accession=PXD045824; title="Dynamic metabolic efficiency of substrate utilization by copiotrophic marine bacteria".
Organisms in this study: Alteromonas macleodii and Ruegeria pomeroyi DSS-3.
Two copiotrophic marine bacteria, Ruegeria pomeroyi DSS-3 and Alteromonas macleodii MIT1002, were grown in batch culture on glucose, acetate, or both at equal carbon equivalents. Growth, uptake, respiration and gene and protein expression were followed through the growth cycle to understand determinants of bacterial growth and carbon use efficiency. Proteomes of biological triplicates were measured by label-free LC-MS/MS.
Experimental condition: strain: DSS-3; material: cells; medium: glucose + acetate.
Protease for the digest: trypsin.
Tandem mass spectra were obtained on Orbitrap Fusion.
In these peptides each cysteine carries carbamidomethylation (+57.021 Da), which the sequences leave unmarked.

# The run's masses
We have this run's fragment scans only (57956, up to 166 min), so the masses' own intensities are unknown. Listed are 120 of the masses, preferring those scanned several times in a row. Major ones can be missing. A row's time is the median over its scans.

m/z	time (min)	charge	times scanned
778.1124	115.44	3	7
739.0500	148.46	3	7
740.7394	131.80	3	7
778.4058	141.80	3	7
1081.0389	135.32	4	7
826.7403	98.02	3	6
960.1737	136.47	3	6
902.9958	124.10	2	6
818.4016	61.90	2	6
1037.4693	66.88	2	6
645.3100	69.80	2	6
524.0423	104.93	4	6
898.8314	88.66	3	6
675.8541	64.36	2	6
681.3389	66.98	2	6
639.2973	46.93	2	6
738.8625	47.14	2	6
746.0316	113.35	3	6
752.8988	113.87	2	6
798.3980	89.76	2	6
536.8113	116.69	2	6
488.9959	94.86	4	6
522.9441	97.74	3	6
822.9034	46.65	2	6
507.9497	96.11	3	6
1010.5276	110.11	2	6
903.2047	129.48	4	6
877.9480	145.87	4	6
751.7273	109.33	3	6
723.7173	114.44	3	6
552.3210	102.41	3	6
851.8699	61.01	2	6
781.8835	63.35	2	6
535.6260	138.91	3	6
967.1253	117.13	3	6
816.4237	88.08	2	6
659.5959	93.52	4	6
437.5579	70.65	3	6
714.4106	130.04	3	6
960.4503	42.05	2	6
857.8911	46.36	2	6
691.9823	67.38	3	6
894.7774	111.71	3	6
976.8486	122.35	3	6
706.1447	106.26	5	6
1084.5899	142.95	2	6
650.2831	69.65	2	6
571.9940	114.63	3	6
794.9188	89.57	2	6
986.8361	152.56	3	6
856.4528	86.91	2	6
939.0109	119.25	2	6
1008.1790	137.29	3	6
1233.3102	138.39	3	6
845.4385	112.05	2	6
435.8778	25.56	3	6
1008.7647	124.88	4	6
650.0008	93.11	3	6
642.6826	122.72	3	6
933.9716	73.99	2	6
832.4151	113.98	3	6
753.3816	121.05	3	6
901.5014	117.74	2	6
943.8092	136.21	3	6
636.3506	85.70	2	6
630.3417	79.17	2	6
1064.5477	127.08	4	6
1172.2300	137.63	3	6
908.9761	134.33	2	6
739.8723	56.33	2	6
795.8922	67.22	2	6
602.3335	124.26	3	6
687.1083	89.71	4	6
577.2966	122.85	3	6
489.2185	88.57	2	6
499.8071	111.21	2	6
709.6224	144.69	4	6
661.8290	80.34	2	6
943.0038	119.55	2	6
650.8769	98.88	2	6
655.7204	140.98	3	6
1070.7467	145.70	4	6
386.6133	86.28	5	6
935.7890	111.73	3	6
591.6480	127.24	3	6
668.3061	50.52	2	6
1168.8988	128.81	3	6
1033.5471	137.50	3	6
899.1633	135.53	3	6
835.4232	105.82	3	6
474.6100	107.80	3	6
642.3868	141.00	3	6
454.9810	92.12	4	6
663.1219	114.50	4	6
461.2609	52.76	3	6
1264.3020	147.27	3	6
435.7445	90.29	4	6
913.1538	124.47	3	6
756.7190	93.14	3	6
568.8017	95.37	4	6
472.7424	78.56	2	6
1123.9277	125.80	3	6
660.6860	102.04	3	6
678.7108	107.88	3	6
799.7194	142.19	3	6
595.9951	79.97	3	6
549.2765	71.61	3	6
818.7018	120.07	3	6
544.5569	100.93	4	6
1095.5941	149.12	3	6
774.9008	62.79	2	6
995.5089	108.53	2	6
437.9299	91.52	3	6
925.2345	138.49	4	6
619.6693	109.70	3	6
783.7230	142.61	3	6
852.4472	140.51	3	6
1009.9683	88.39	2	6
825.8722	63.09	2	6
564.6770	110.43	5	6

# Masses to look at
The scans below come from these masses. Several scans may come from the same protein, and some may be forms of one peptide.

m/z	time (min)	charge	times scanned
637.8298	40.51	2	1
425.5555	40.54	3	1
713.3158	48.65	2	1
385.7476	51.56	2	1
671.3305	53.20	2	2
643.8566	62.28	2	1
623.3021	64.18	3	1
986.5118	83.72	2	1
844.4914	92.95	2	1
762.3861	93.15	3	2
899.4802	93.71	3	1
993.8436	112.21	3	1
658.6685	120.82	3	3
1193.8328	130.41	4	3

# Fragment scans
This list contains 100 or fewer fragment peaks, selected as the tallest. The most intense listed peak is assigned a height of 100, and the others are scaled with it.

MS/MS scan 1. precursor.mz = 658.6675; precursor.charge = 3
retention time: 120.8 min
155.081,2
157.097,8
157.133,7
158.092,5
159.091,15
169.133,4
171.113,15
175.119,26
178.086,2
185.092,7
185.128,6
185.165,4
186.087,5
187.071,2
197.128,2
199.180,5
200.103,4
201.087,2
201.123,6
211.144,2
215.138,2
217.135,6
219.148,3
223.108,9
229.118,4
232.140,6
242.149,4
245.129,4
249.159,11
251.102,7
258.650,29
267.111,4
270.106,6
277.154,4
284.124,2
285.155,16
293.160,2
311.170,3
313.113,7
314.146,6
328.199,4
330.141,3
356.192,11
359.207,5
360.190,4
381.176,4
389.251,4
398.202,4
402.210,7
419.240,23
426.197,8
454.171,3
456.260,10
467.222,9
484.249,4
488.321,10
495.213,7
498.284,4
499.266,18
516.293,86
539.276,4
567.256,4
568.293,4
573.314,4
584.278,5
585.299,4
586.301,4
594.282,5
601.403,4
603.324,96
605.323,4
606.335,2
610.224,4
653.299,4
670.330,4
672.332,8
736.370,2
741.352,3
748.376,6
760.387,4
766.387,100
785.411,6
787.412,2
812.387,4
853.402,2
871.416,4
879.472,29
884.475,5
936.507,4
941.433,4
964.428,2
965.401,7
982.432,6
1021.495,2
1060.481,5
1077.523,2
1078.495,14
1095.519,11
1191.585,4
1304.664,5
Call: DIEHVFAEPGDYLVTLR [highly likely, 90%]
Protein: PKD domain protein (SPO0571, Q5LVX4)
Matched peaks:
158.092 → y1-NH3
175.119 → y1
201.123 → a2
229.118 → b2
389.251 → y3
467.222 → a4
488.321 → y4
495.213 → b4
594.282 → b5
601.403 → y5
741.352 → b6
812.387 → b7
936.507 → y8
941.433 → b8
1095.519 → b10

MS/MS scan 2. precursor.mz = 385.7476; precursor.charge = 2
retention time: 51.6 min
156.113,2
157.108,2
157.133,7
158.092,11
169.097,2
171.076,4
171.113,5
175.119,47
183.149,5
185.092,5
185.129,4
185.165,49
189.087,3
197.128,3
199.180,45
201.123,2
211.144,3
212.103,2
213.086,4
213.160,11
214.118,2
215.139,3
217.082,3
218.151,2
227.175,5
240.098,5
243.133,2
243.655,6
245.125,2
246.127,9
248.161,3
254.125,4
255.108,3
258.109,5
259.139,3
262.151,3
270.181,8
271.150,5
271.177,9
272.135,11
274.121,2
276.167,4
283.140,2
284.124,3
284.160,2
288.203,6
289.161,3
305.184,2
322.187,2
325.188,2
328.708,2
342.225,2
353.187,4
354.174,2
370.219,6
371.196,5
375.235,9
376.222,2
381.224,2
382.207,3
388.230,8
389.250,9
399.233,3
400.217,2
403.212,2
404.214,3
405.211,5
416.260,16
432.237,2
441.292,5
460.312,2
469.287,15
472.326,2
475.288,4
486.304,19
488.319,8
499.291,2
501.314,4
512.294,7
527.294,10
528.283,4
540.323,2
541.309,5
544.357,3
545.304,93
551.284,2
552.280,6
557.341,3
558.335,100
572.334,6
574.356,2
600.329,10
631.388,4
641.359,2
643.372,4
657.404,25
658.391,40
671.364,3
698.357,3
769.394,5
Call: IVGLVNR [almost certain, 99%]
Protein: Oxidoreductase, Gfo/Idh/MocA family (SPO1836, Q5LSD2)
Matched peaks:
157.108 → y1-H2O
158.092 → y1-NH3
175.119 → y1
185.165 → a2
213.160 → b2
270.181 → b3
271.150 → y2-H2O
272.135 → y2-NH3
289.161 → y2
370.219 → y3-H2O
388.230 → y3
501.314 → y4
541.309 → y5-NH3
558.335 → y5
657.404 → y6

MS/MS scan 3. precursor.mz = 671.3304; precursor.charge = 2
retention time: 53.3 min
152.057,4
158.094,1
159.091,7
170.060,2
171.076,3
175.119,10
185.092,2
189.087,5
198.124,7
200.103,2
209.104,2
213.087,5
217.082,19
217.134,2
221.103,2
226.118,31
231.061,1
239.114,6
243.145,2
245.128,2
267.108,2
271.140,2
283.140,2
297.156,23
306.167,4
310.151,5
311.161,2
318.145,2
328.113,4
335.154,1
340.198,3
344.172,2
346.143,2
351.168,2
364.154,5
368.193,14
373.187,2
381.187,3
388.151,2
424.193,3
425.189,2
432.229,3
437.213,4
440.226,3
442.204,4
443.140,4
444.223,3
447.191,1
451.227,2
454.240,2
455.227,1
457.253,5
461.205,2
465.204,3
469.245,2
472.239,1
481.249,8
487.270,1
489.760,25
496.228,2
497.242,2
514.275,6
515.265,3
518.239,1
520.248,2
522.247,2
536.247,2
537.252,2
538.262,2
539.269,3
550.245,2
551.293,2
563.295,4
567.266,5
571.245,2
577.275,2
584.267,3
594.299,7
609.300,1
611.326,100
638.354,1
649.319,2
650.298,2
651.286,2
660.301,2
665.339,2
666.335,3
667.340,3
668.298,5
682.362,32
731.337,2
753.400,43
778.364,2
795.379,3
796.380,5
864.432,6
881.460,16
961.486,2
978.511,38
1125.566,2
Call: TDFPQAAPGPGQR [almost certain, 99%]
Protein: L-aspartate oxidase (SPO3244, Q5LNG1)
Matched peaks:
158.094 → y1-NH3
175.119 → y1
189.087 → a2
198.124 → internal PQ-CO
200.103 → internal QA
217.082 → b2
217.134 → internal FP-CO
226.118 → internal PQ
245.128 → internal FP
271.140 → internal QAA
283.140 → internal PGQ
297.156 → internal PQA
306.167 → y6(2+)
346.143 → b3-H2O
364.154 → b3
368.193 → internal PQAA
373.187 → internal FPQ
437.213 → internal PGPGQ
440.226 → y4-NH3
444.223 → internal FPQA
457.253 → y4
461.205 → b4
481.249 → y10-NH3(2+)
489.760 → y10(2+)
497.242 → y5-NH3
514.275 → y5
563.295 → y11(2+)
594.299 → y6-NH3
611.326 → y6
660.301 → b6
665.339 → y7-NH3
682.362 → y7
731.337 → b7
753.400 → y8
864.432 → y9-NH3
881.460 → y9
961.486 → y10-NH3
978.511 → y10

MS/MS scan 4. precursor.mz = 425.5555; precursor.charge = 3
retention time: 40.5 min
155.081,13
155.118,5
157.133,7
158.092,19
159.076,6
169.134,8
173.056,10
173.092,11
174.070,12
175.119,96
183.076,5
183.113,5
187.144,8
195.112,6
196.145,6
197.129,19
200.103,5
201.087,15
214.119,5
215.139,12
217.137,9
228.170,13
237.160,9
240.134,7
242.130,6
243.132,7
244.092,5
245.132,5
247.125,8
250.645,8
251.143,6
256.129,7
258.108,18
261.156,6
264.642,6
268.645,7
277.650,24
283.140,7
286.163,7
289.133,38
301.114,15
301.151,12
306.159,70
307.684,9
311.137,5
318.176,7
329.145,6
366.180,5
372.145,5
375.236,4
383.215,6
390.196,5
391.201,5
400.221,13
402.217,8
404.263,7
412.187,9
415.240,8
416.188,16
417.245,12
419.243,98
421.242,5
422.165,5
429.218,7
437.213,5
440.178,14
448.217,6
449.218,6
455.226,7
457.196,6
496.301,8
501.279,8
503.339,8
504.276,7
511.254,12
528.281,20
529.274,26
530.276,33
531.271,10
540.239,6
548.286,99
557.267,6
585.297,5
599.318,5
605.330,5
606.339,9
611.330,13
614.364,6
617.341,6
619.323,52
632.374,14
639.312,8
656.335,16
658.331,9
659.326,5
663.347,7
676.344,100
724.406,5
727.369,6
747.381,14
Call: VKGDQAGAEIMR [almost certain, 99%]
Protein: L-aspartate oxidase (SPO3244, Q5LNG1)
Matched peaks:
158.092 → y1-NH3
173.056 → internal GD
173.092 → internal AE-CO
175.119 → y1
183.076 → internal AE-H2O
200.103 → internal QA
201.087 → internal AE
215.139 → internal EI-CO
217.137 → internal IM-CO
228.170 → b2
243.132 → internal EI
244.092 → internal DQ
245.132 → internal IM
256.129 → b5-NH3(2+)
258.108 → internal GAE
264.642 → b5(2+)
289.133 → y2-NH3
301.114 → internal GDQ
301.151 → internal KGD
306.159 → y2
329.145 → internal AGAE
400.221 → b4
402.217 → y3-NH3
419.243 → y3
429.218 → y8-H2O(2+)
511.254 → b5-NH3
528.281 → b5
530.276 → y4-H2O
548.286 → y4
599.318 → b6
619.323 → y5
639.312 → b7-NH3
656.335 → b7
658.331 → y6-H2O
676.344 → y6
727.369 → b8
747.381 → y7

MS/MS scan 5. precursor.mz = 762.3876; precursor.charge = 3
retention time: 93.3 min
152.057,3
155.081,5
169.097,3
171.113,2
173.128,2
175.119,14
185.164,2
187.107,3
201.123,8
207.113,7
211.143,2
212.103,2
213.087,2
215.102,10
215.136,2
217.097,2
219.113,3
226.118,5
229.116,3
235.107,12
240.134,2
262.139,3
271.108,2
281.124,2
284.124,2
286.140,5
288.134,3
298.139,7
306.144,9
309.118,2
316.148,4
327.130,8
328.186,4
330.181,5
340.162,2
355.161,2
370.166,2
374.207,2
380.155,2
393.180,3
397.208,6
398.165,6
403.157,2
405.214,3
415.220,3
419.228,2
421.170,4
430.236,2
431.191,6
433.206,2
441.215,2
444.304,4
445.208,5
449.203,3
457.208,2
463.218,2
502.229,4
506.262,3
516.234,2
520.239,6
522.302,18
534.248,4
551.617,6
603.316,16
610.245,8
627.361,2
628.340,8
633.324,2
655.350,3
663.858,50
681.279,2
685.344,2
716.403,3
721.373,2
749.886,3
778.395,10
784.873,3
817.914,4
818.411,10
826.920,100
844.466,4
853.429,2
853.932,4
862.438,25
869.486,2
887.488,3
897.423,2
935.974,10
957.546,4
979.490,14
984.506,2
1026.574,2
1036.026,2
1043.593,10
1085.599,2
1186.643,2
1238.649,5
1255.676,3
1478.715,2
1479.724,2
Call: VDISFAPGGDAPDAQTVAELRR [almost certain, 99%]
Protein: L-aspartate oxidase (SPO3244, Q5LNG1)
Matched peaks:
155.081 → internal PG
169.097 → internal AP
171.113 → internal VA
173.128 → internal IS-CO
175.119 → y1
187.107 → a2
201.123 → internal IS
207.113 → internal SF-CO
212.103 → internal PGG
213.087 → internal PD
215.102 → b2
217.097 → internal SF-H2O
219.113 → internal FA
226.118 → internal APG
229.116 → internal DI
235.107 → internal SF
284.124 → internal DAP
288.134 → internal SFA-H2O
298.139 → internal DIS-H2O
306.144 → internal SFA
316.148 → internal DIS
327.130 → internal PGGD
328.186 → b3
355.161 → internal APDA
397.208 → b4-H2O
398.165 → internal PGGDA
415.220 → b4
419.228 → internal ISFA
444.304 → y3
463.218 → internal DISF
522.302 → y9(2+)
627.361 → y5-NH3
628.340 → y11(2+)
633.324 → b6
655.350 → y12-NH3(2+)
663.858 → y12(2+)
721.373 → y13(2+)
749.886 → y14(2+)
778.395 → y15(2+)
817.914 → y16-H2O(2+)
818.411 → y16-NH3(2+)
826.920 → y16(2+)
853.429 → y17-H2O(2+)
853.932 → y17-NH3(2+)
862.438 → y17(2+)
935.974 → y18(2+)
979.490 → y19(2+)
1026.574 → y9-NH3
1036.026 → y20(2+)
1043.593 → y9
1238.649 → y11-NH3
1255.676 → y11

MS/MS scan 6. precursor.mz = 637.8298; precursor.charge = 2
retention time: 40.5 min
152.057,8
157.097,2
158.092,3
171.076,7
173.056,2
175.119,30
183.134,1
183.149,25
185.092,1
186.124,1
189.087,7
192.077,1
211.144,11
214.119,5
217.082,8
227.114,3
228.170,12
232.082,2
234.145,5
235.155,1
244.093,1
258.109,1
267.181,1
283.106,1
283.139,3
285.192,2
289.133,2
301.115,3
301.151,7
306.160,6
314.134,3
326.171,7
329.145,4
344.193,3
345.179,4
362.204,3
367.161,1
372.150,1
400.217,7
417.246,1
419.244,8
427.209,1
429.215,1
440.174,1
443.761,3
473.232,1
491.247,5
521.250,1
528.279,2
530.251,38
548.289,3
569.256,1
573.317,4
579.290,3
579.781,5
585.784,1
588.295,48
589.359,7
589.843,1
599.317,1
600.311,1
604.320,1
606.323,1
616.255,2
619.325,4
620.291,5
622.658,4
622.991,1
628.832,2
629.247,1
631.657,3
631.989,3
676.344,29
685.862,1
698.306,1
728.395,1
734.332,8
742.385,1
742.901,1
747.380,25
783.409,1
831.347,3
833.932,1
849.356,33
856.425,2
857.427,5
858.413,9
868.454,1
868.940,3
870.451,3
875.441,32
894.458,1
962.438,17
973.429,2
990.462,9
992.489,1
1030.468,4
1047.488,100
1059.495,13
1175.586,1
Same neutral mass as scan 4, at another charge and at about the same time. Shared peaks include that scan's b6, y1, y2, y3, y4, y5, y6 and y7.
Call: VKGDQAGAEIMR [almost certain, 99%]
Protein: L-aspartate oxidase (SPO3244, Q5LNG1)
Matched peaks:
158.092 → y1-NH3
173.056 → internal GD
175.119 → y1
186.124 → internal KG
211.144 → b2-NH3
228.170 → b2
244.093 → internal DQ
258.109 → internal GAE
267.181 → b3-H2O
285.192 → b3
289.133 → y2-NH3
301.115 → internal GDQ
301.151 → internal KGD
306.160 → y2
329.145 → internal AGAE
372.150 → internal GDQA
400.217 → b4
419.244 → y3
429.215 → y8-H2O(2+)
528.279 → b5
548.289 → y4
579.290 → y11-H2O(2+)
579.781 → y11-NH3(2+)
588.295 → y11(2+)
599.317 → b6
619.325 → y5
628.832 → p-H2O(2+)
676.344 → y6
747.380 → y7
856.425 → b9
857.427 → y8-H2O
858.413 → y8-NH3
875.441 → y8
973.429 → y9-NH3
990.462 → y9
1030.468 → y10-NH3
1047.488 → y10
1175.586 → y11

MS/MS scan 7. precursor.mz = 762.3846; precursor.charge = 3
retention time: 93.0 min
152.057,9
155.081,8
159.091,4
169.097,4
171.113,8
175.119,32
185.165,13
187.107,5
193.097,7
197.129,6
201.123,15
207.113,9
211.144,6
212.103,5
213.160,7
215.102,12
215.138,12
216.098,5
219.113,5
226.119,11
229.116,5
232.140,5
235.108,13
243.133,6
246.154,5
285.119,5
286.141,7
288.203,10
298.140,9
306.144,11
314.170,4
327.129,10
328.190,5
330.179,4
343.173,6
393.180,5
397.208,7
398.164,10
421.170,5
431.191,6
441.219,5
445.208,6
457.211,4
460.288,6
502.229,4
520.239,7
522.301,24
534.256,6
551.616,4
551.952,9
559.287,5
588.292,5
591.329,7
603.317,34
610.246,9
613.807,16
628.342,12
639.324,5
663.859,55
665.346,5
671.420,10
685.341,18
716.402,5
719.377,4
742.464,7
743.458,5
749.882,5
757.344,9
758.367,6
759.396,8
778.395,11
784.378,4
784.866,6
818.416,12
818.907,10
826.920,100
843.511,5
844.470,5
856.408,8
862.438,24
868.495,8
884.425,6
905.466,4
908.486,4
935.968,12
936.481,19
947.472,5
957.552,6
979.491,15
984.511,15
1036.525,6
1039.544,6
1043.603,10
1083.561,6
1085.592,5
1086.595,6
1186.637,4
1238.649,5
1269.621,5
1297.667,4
The same precursor as scan 5 and at about the same time. The peaks in common include scan 5's y11(2+), y12(2+), y14(2+), y15(2+), y16(2+), y17(2+), y18(2+) and y19(2+).
Call: VDISFAPGGDAPDAQTVAELRR [highly likely, 90%]
Protein: L-aspartate oxidase (SPO3244, Q5LNG1)
Matched peaks:
175.119 → y1
187.107 → a2
212.103 → internal PGG
215.102 → b2
226.119 → internal APG
306.144 → internal SFA
314.170 → internal AEL
327.129 → internal PGGD
328.190 → b3
397.208 → b4-H2O
398.164 → internal PGGDA
522.301 → y9(2+)
628.342 → y11(2+)
663.859 → y12(2+)
743.458 → y6
749.882 → y14(2+)
778.395 → y15(2+)
818.416 → y16-NH3(2+)
826.920 → y16(2+)
862.438 → y17(2+)
935.968 → y18(2+)
979.491 → y19(2+)
1043.603 → y9
1238.649 → y11-NH3

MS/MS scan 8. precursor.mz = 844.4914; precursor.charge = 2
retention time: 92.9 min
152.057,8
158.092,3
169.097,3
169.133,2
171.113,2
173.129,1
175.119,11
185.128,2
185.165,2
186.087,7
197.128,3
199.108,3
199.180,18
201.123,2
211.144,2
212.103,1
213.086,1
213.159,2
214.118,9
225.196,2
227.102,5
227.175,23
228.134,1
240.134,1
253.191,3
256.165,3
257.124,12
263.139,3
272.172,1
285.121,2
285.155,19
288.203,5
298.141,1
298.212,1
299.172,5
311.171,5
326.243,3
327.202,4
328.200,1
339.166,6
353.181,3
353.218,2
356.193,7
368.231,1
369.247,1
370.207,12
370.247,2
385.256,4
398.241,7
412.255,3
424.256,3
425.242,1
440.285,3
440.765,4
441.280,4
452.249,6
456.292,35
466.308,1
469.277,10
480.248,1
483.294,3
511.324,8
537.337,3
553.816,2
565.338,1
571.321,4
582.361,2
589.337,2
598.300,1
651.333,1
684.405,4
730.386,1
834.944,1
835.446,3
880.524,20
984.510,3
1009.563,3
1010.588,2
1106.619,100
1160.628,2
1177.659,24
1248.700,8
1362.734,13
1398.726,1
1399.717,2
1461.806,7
Call: IIVNAAPEPVIDAPLR [almost certain, 99%]
Protein: PKD domain protein (SPO0571, Q5LVX4)
Matched peaks:
158.092 → y1-NH3
169.097 → internal AP
169.133 → internal PV-CO
175.119 → y1
185.165 → internal IV-CO
186.087 → internal NA
197.128 → internal PV
199.108 → internal PE-CO
199.180 → a2
211.144 → internal PL
213.159 → internal IV
214.118 → internal VN
227.102 → internal PE
227.175 → b2
240.134 → internal AAP
257.124 → internal NAA
285.155 → internal VNA
288.203 → y2
298.141 → internal APE
326.243 → b3
327.202 → internal IVN
356.193 → internal VNAA
368.231 → y3-NH3
385.256 → y3
398.241 → internal IVNA
425.242 → internal PVID
440.285 → b4
440.765 → y8(2+)
456.292 → y4
511.324 → b5
553.816 → y10(2+)
565.338 → b6-NH3
571.321 → y5
582.361 → b6
589.337 → y11(2+)
651.333 → internal PEPVID
684.405 → y6
880.524 → y8
1009.563 → y9
1106.619 → y10
1160.628 → y11-NH3
1177.659 → y11
1248.700 → y12
1362.734 → y13
1461.806 → y14

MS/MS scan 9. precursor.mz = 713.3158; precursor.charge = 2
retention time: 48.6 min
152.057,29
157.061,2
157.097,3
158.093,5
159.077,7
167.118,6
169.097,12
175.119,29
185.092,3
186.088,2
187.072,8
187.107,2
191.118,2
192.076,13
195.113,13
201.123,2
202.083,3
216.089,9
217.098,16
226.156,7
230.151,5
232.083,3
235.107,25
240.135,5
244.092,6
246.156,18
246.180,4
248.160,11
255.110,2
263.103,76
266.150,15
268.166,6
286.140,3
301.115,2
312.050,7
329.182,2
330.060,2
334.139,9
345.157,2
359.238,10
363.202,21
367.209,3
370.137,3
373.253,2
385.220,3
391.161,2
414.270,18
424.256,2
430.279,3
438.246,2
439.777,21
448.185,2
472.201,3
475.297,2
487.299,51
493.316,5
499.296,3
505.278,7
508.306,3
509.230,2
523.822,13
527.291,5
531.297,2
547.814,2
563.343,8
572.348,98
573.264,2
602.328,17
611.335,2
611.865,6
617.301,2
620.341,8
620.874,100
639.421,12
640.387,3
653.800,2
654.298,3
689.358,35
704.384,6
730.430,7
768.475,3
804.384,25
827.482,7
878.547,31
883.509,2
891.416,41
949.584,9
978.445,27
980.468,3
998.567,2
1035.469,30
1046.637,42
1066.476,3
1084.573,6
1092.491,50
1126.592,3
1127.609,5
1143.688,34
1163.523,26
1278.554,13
Call: FDAGGSSDSDGAIAR [almost certain, 99%]
Protein: PKD domain protein (SPO0571, Q5LVX4)
Matched peaks:
158.093 → y1-NH3
159.077 → internal DA-CO
175.119 → y1
186.088 → internal AGG
187.072 → internal DA
202.083 → internal GGS
235.107 → a2
244.092 → internal DAG
246.156 → y2
263.103 → b2
301.115 → internal DAGG
334.139 → b3
359.238 → y3
391.161 → b4
430.279 → y4
448.185 → b5
487.299 → y5
509.230 → y11-H2O(2+)
573.264 → y13-H2O(2+)
602.328 → y6
689.358 → y7
804.384 → y8
891.416 → y9
978.445 → y10
1035.469 → y11
1092.491 → y12
1163.523 → y13
1278.554 → y14
Likely also present: VSPPPAPAAPKPAVK (2+, m/z 713.92): b2 187.107, y2 246.180, y4 414.270, y6 639.421, y9 878.547, y10 949.584, y11 1046.637, y12 1143.688

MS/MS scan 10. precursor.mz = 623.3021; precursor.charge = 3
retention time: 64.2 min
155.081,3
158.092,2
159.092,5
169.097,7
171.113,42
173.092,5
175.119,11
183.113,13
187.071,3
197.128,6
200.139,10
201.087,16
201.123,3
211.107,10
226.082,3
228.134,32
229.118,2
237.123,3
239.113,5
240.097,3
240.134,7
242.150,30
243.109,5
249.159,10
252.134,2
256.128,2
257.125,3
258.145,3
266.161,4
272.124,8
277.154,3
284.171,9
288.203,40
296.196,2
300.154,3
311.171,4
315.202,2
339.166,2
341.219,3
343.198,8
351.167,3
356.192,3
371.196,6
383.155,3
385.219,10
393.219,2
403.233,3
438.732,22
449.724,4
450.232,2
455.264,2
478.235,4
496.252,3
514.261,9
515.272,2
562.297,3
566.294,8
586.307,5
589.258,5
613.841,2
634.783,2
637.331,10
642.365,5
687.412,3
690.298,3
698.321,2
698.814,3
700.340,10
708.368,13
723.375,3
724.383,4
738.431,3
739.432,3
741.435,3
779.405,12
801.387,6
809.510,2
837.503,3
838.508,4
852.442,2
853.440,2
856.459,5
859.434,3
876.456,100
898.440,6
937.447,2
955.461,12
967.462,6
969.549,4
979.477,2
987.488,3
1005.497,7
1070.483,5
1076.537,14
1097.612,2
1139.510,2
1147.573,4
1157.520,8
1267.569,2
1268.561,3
Call: LNLNQQSDGPTWETHK [almost certain, 99%]
Protein: Oxidoreductase, Gfo/Idh/MocA family (SPO1836, Q5LSD2)
Matched peaks:
159.092 → imm. W
200.139 → a2
211.107 → b2-NH3
228.134 → b2
256.128 → internal GPT
266.161 → y2-H2O
284.171 → y2
341.219 → b3
356.192 → internal LNQ
385.219 → y3
449.724 → y7(2+)
455.264 → b4
478.235 → y8(2+)
496.252 → y4-H2O
514.261 → y4
566.294 → b5-NH3
634.783 → y11-NH3(2+)
698.321 → y12-H2O(2+)
698.814 → y12-NH3(2+)
700.340 → y5
801.387 → y6
898.440 → y7
937.447 → y8-H2O
955.461 → y8
1070.483 → y9
1139.510 → y10-H2O
1157.520 → y10
1267.569 → y11-H2O
1268.561 → y11-NH3
Likely also present: VAAEPAAAYDLR (2+, m/z 623.82): b2 171.113, y1 175.119, b3 242.150, y2 288.203, y5 637.331, y6 708.368, y7 779.405, y8 876.456, y9 1005.497, y10 1076.537, y11 1147.573

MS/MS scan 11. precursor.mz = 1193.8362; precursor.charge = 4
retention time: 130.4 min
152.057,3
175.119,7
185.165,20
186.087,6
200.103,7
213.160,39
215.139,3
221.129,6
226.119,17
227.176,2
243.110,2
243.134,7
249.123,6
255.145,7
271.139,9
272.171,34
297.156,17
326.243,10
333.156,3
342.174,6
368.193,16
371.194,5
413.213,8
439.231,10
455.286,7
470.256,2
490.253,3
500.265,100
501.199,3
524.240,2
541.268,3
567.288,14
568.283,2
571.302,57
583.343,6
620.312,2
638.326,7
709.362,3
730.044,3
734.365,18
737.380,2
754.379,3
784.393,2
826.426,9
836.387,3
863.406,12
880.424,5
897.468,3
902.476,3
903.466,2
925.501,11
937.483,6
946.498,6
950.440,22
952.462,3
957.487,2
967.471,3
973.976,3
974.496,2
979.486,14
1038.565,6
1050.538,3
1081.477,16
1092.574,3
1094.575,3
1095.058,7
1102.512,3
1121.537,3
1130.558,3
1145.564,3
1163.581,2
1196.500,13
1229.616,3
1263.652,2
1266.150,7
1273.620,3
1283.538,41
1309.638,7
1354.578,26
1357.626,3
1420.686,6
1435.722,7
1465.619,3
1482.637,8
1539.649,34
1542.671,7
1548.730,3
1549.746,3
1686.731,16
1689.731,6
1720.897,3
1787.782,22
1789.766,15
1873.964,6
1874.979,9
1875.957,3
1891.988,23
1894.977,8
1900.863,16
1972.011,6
Call: unassigned

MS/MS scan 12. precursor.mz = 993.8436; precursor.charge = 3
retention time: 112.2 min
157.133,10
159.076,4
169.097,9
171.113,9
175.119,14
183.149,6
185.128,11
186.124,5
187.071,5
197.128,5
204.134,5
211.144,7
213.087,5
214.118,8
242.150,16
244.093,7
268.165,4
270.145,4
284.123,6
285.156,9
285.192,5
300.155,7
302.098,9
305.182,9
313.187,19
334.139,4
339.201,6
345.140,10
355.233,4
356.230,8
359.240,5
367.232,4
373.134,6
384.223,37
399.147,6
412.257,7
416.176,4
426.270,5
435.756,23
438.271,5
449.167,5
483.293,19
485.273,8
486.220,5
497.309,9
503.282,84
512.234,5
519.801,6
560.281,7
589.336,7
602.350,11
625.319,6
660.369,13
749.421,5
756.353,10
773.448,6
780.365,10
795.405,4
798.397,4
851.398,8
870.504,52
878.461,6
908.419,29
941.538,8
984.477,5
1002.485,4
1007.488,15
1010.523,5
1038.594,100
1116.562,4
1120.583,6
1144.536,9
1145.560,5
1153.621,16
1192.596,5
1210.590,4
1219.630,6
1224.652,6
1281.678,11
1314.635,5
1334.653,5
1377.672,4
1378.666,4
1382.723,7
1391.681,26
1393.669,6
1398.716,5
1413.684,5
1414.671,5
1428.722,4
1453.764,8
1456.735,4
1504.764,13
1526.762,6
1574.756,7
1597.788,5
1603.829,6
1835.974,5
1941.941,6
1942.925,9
Call: IADGEFVQFHPTAIATGADPAPLATEALR [almost certain, 99%]
Protein: L-aspartate oxidase (SPO3244, Q5LNG1)
Matched peaks:
157.133 → a2
175.119 → y1
185.128 → b2
244.093 → internal ADG
270.145 → internal PTA
284.123 → internal ADP
300.155 → b3
302.098 → internal DGE
334.139 → internal GEF
345.140 → internal TGAD
359.240 → y3
373.134 → internal ADGE
435.756 → y8(2+)
449.167 → internal DGEF
486.220 → b5
519.801 → y10(2+)
589.336 → y5
660.369 → y6
773.448 → y7
870.504 → y8
941.538 → y9
1007.488 → b9
1038.594 → y10
1144.536 → b10
1153.621 → y11
1224.652 → y12
1281.678 → y13
1382.723 → y14
1413.684 → b13
1453.764 → y15
1526.762 → b14
1597.788 → b15
1835.974 → y19
1941.941 → b19
Likely also present: AVAAAVLGDGNAVEFVPTTGK (2+, m/z 994.03): b2 171.113, y2 204.134, b3 242.150, y3 305.182, b4 313.187, b5 384.223, b6 483.293, y5 503.282, y6 602.350, y7 749.421, y8 878.461, b12 1010.523, y12 1219.630, y13 1334.653, y14 1391.681, y15 1504.764, y16 1603.829

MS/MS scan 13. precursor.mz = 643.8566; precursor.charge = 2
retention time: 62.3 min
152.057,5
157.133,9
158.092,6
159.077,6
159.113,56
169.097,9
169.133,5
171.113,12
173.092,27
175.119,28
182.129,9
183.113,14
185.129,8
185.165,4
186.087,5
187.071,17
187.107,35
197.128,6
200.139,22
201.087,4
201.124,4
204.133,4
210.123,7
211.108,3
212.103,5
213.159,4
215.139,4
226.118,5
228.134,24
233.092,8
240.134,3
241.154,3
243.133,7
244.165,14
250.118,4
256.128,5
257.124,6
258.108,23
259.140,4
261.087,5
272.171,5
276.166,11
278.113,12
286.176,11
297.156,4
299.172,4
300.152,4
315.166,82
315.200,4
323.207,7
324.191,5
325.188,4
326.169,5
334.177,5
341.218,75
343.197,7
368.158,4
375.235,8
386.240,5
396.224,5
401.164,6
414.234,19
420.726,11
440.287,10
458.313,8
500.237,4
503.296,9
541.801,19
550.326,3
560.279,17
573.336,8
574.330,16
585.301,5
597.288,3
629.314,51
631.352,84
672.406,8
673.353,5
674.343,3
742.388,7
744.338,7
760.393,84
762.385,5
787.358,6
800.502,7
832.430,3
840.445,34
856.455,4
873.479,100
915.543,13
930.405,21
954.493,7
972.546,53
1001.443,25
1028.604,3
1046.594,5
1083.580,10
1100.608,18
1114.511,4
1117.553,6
Call: SVQVLEGAQVTR [almost certain, 99%]
Protein: L-aspartate oxidase (SPO3244, Q5LNG1)
Matched peaks:
158.092 → y1-NH3
159.077 → internal EG-CO
159.113 → a2
169.097 → b2-H2O
175.119 → y1
183.113 → internal VT-H2O
185.165 → internal VL-CO
187.071 → internal EG
187.107 → b2
200.139 → internal VQ-CO
201.124 → internal VT
213.159 → internal VL
215.139 → internal LE-CO
228.134 → internal VQ
243.133 → internal LE
257.124 → internal GAQ
258.108 → internal EGA
259.140 → y2-NH3
276.166 → y2
297.156 → b3-H2O
299.172 → internal AQV
300.152 → internal LEG
315.166 → b3
375.235 → y3
386.240 → a4
396.224 → b4-H2O
414.234 → b4
503.296 → y4
541.801 → y10-H2O(2+)
574.330 → y5
631.352 → y6
742.388 → y7-H2O
760.393 → y7
856.455 → y8-NH3
873.479 → y8
972.546 → y9
1083.580 → y10-NH3
1100.608 → y10
Likely also present: AVYNPTSDVPPK (2+, m/z 644.33): b2 171.113, y2 244.165, b3 334.177, y3 341.218, y4 440.287, y8 840.445, y9 954.493, y10 1117.553

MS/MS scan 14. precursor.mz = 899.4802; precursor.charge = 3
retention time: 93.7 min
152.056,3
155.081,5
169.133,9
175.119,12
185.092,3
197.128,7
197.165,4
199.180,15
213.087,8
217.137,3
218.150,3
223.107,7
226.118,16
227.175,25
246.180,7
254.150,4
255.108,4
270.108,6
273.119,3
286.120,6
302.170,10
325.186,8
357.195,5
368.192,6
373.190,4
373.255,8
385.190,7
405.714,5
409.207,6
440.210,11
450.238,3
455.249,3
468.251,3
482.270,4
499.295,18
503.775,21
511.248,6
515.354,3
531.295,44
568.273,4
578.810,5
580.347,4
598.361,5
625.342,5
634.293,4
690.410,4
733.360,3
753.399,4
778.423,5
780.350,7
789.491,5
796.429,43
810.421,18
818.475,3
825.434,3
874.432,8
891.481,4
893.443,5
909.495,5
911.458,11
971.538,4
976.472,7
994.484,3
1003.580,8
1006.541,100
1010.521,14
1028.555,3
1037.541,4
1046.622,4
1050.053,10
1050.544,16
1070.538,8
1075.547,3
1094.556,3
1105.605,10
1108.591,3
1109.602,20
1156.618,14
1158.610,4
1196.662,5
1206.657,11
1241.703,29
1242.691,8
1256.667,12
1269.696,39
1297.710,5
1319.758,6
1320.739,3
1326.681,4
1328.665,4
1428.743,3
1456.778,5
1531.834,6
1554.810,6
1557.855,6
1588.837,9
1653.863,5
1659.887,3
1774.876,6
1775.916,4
Call: ILVNGTPQVDAGPDLTVPVGGAHDVVR [almost certain, 99%]
Protein: PKD domain protein (SPO0571, Q5LVX4)
Matched peaks:
175.119 → y1
199.180 → a2
226.118 → internal AGP
227.175 → b2
254.150 → internal PVG
255.108 → internal NGT-H2O
270.108 → internal GPD
273.119 → internal NGT
325.186 → internal PQV
373.255 → y3
405.714 → y8(2+)
440.210 → internal PQVD
455.249 → y9(2+)
503.775 → y10(2+)
511.248 → internal PQVDA
568.273 → internal PQVDAG
580.347 → b6-H2O
598.361 → b6
625.342 → y5
753.399 → y7
810.421 → y8
891.481 → y9-H2O
909.495 → y9
1006.541 → y10
1050.053 → y21(2+)
1105.605 → y11
1108.591 → b11
1206.657 → y12
1531.834 → y15
1588.837 → y16
1659.887 → y17
Likely also present: KITSLFVVDPAEPGVAR (2+, m/z 900.00): y5 499.295, b7 789.491, y8 796.429, y9 911.458, b9 1003.580, y10 1010.521, y12 1256.667, y14 1456.778

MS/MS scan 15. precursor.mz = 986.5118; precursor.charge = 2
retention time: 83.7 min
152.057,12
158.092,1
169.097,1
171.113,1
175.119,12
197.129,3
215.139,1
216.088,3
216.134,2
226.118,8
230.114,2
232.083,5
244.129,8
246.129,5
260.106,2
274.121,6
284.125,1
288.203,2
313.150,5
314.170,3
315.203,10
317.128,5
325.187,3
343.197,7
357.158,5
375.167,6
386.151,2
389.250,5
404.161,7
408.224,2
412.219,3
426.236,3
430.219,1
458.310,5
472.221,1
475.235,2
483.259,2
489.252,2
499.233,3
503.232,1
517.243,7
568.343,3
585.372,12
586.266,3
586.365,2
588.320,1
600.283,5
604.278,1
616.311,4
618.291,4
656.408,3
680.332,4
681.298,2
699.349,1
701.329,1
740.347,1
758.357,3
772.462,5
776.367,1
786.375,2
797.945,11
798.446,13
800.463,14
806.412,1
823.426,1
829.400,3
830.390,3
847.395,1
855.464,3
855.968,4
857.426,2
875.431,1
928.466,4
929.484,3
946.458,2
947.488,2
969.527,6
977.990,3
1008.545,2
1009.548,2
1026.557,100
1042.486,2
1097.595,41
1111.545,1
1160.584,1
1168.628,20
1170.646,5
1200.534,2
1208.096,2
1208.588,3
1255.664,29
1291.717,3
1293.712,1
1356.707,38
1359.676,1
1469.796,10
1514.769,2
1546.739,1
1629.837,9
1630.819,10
Call: VSGVCLTSAAPEGSAPVTLR [almost certain, 99%]
Protein: L-aspartate oxidase (SPO3244, Q5LNG1)
Matched peaks:
158.092 → y1-NH3
169.097 → b2-H2O
175.119 → y1
197.129 → internal PV
215.139 → internal LT
216.134 → a3
226.118 → b3-H2O
230.114 → internal SAA
244.129 → b3
246.129 → internal CL-CO
260.106 → internal VC
274.121 → internal CL
284.125 → internal PEG
288.203 → y2
313.150 → internal GSAP
315.203 → a4
317.128 → internal GVC
325.187 → b4-H2O
343.197 → b4
357.158 → internal CLT-H2O
375.167 → internal CLT
389.250 → y3
404.161 → internal SGVC
475.235 → a5
503.232 → b5
568.343 → y5-NH3
585.372 → y5
588.320 → a6
616.311 → b6
656.408 → y6
699.349 → b7-H2O
786.375 → b8-H2O
800.463 → y8
806.412 → y16-H2O(2+)
875.431 → b9
946.458 → b10
977.990 → p-NH3(2+)
1008.545 → y10-H2O
1009.548 → y10-H2O isotope
1026.557 → y10
1097.595 → y11
1168.628 → y12
1255.664 → y13
1356.707 → y14
1469.796 → y15
1629.837 → y16

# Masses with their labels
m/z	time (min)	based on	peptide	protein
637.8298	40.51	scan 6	VKGDQAGAEIMR	L-aspartate oxidase (Q5LNG1)
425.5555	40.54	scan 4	VKGDQAGAEIMR	L-aspartate oxidase (Q5LNG1)
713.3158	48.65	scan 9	FDAGGSSDSDGAIAR	PKD domain protein (Q5LVX4)
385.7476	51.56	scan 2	IVGLVNR	Oxidoreductase, Gfo/Idh/MocA family (Q5LSD2)
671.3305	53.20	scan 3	TDFPQAAPGPGQR	L-aspartate oxidase (Q5LNG1)
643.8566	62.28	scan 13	SVQVLEGAQVTR	L-aspartate oxidase (Q5LNG1)
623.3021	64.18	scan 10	LNLNQQSDGPTWETHK	Oxidoreductase, Gfo/Idh/MocA family (Q5LSD2)
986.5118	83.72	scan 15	VSGVCLTSAAPEGSAPVTLR	L-aspartate oxidase (Q5LNG1)
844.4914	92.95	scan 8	IIVNAAPEPVIDAPLR	PKD domain protein (Q5LVX4)
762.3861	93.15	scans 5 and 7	VDISFAPGGDAPDAQTVAELRR	L-aspartate oxidase (Q5LNG1)
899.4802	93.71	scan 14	ILVNGTPQVDAGPDLTVPVGGAHDVVR	PKD domain protein (Q5LVX4)
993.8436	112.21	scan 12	IADGEFVQFHPTAIATGADPAPLATEALR	L-aspartate oxidase (Q5LNG1)
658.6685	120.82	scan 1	DIEHVFAEPGDYLVTLR	PKD domain protein (Q5LVX4)
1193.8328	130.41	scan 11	unassigned	-

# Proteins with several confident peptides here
- Scans 1, 8, 9 and 14: 4 peptides of PKD domain protein (SPO0571, Q5LVX4). These scans cover residues 1235-1251, 1270-1285, 1294-1308 and 1527-1553 of its 1623 residues.
- Scans 2 and 10: 2 peptides of Oxidoreductase, Gfo/Idh/MocA family (SPO1836, Q5LSD2). These scans cover residues 28-34 and 144-159 of its 342 residues.
- Scans 3, 4, 5, 6, 7, 12, 13 and 15: 6 peptides of L-aspartate oxidase (SPO3244, Q5LNG1). These scans cover residues 126-137, 148-159, 167-186, 225-253, 406-427 and 489-501 of its 516 residues.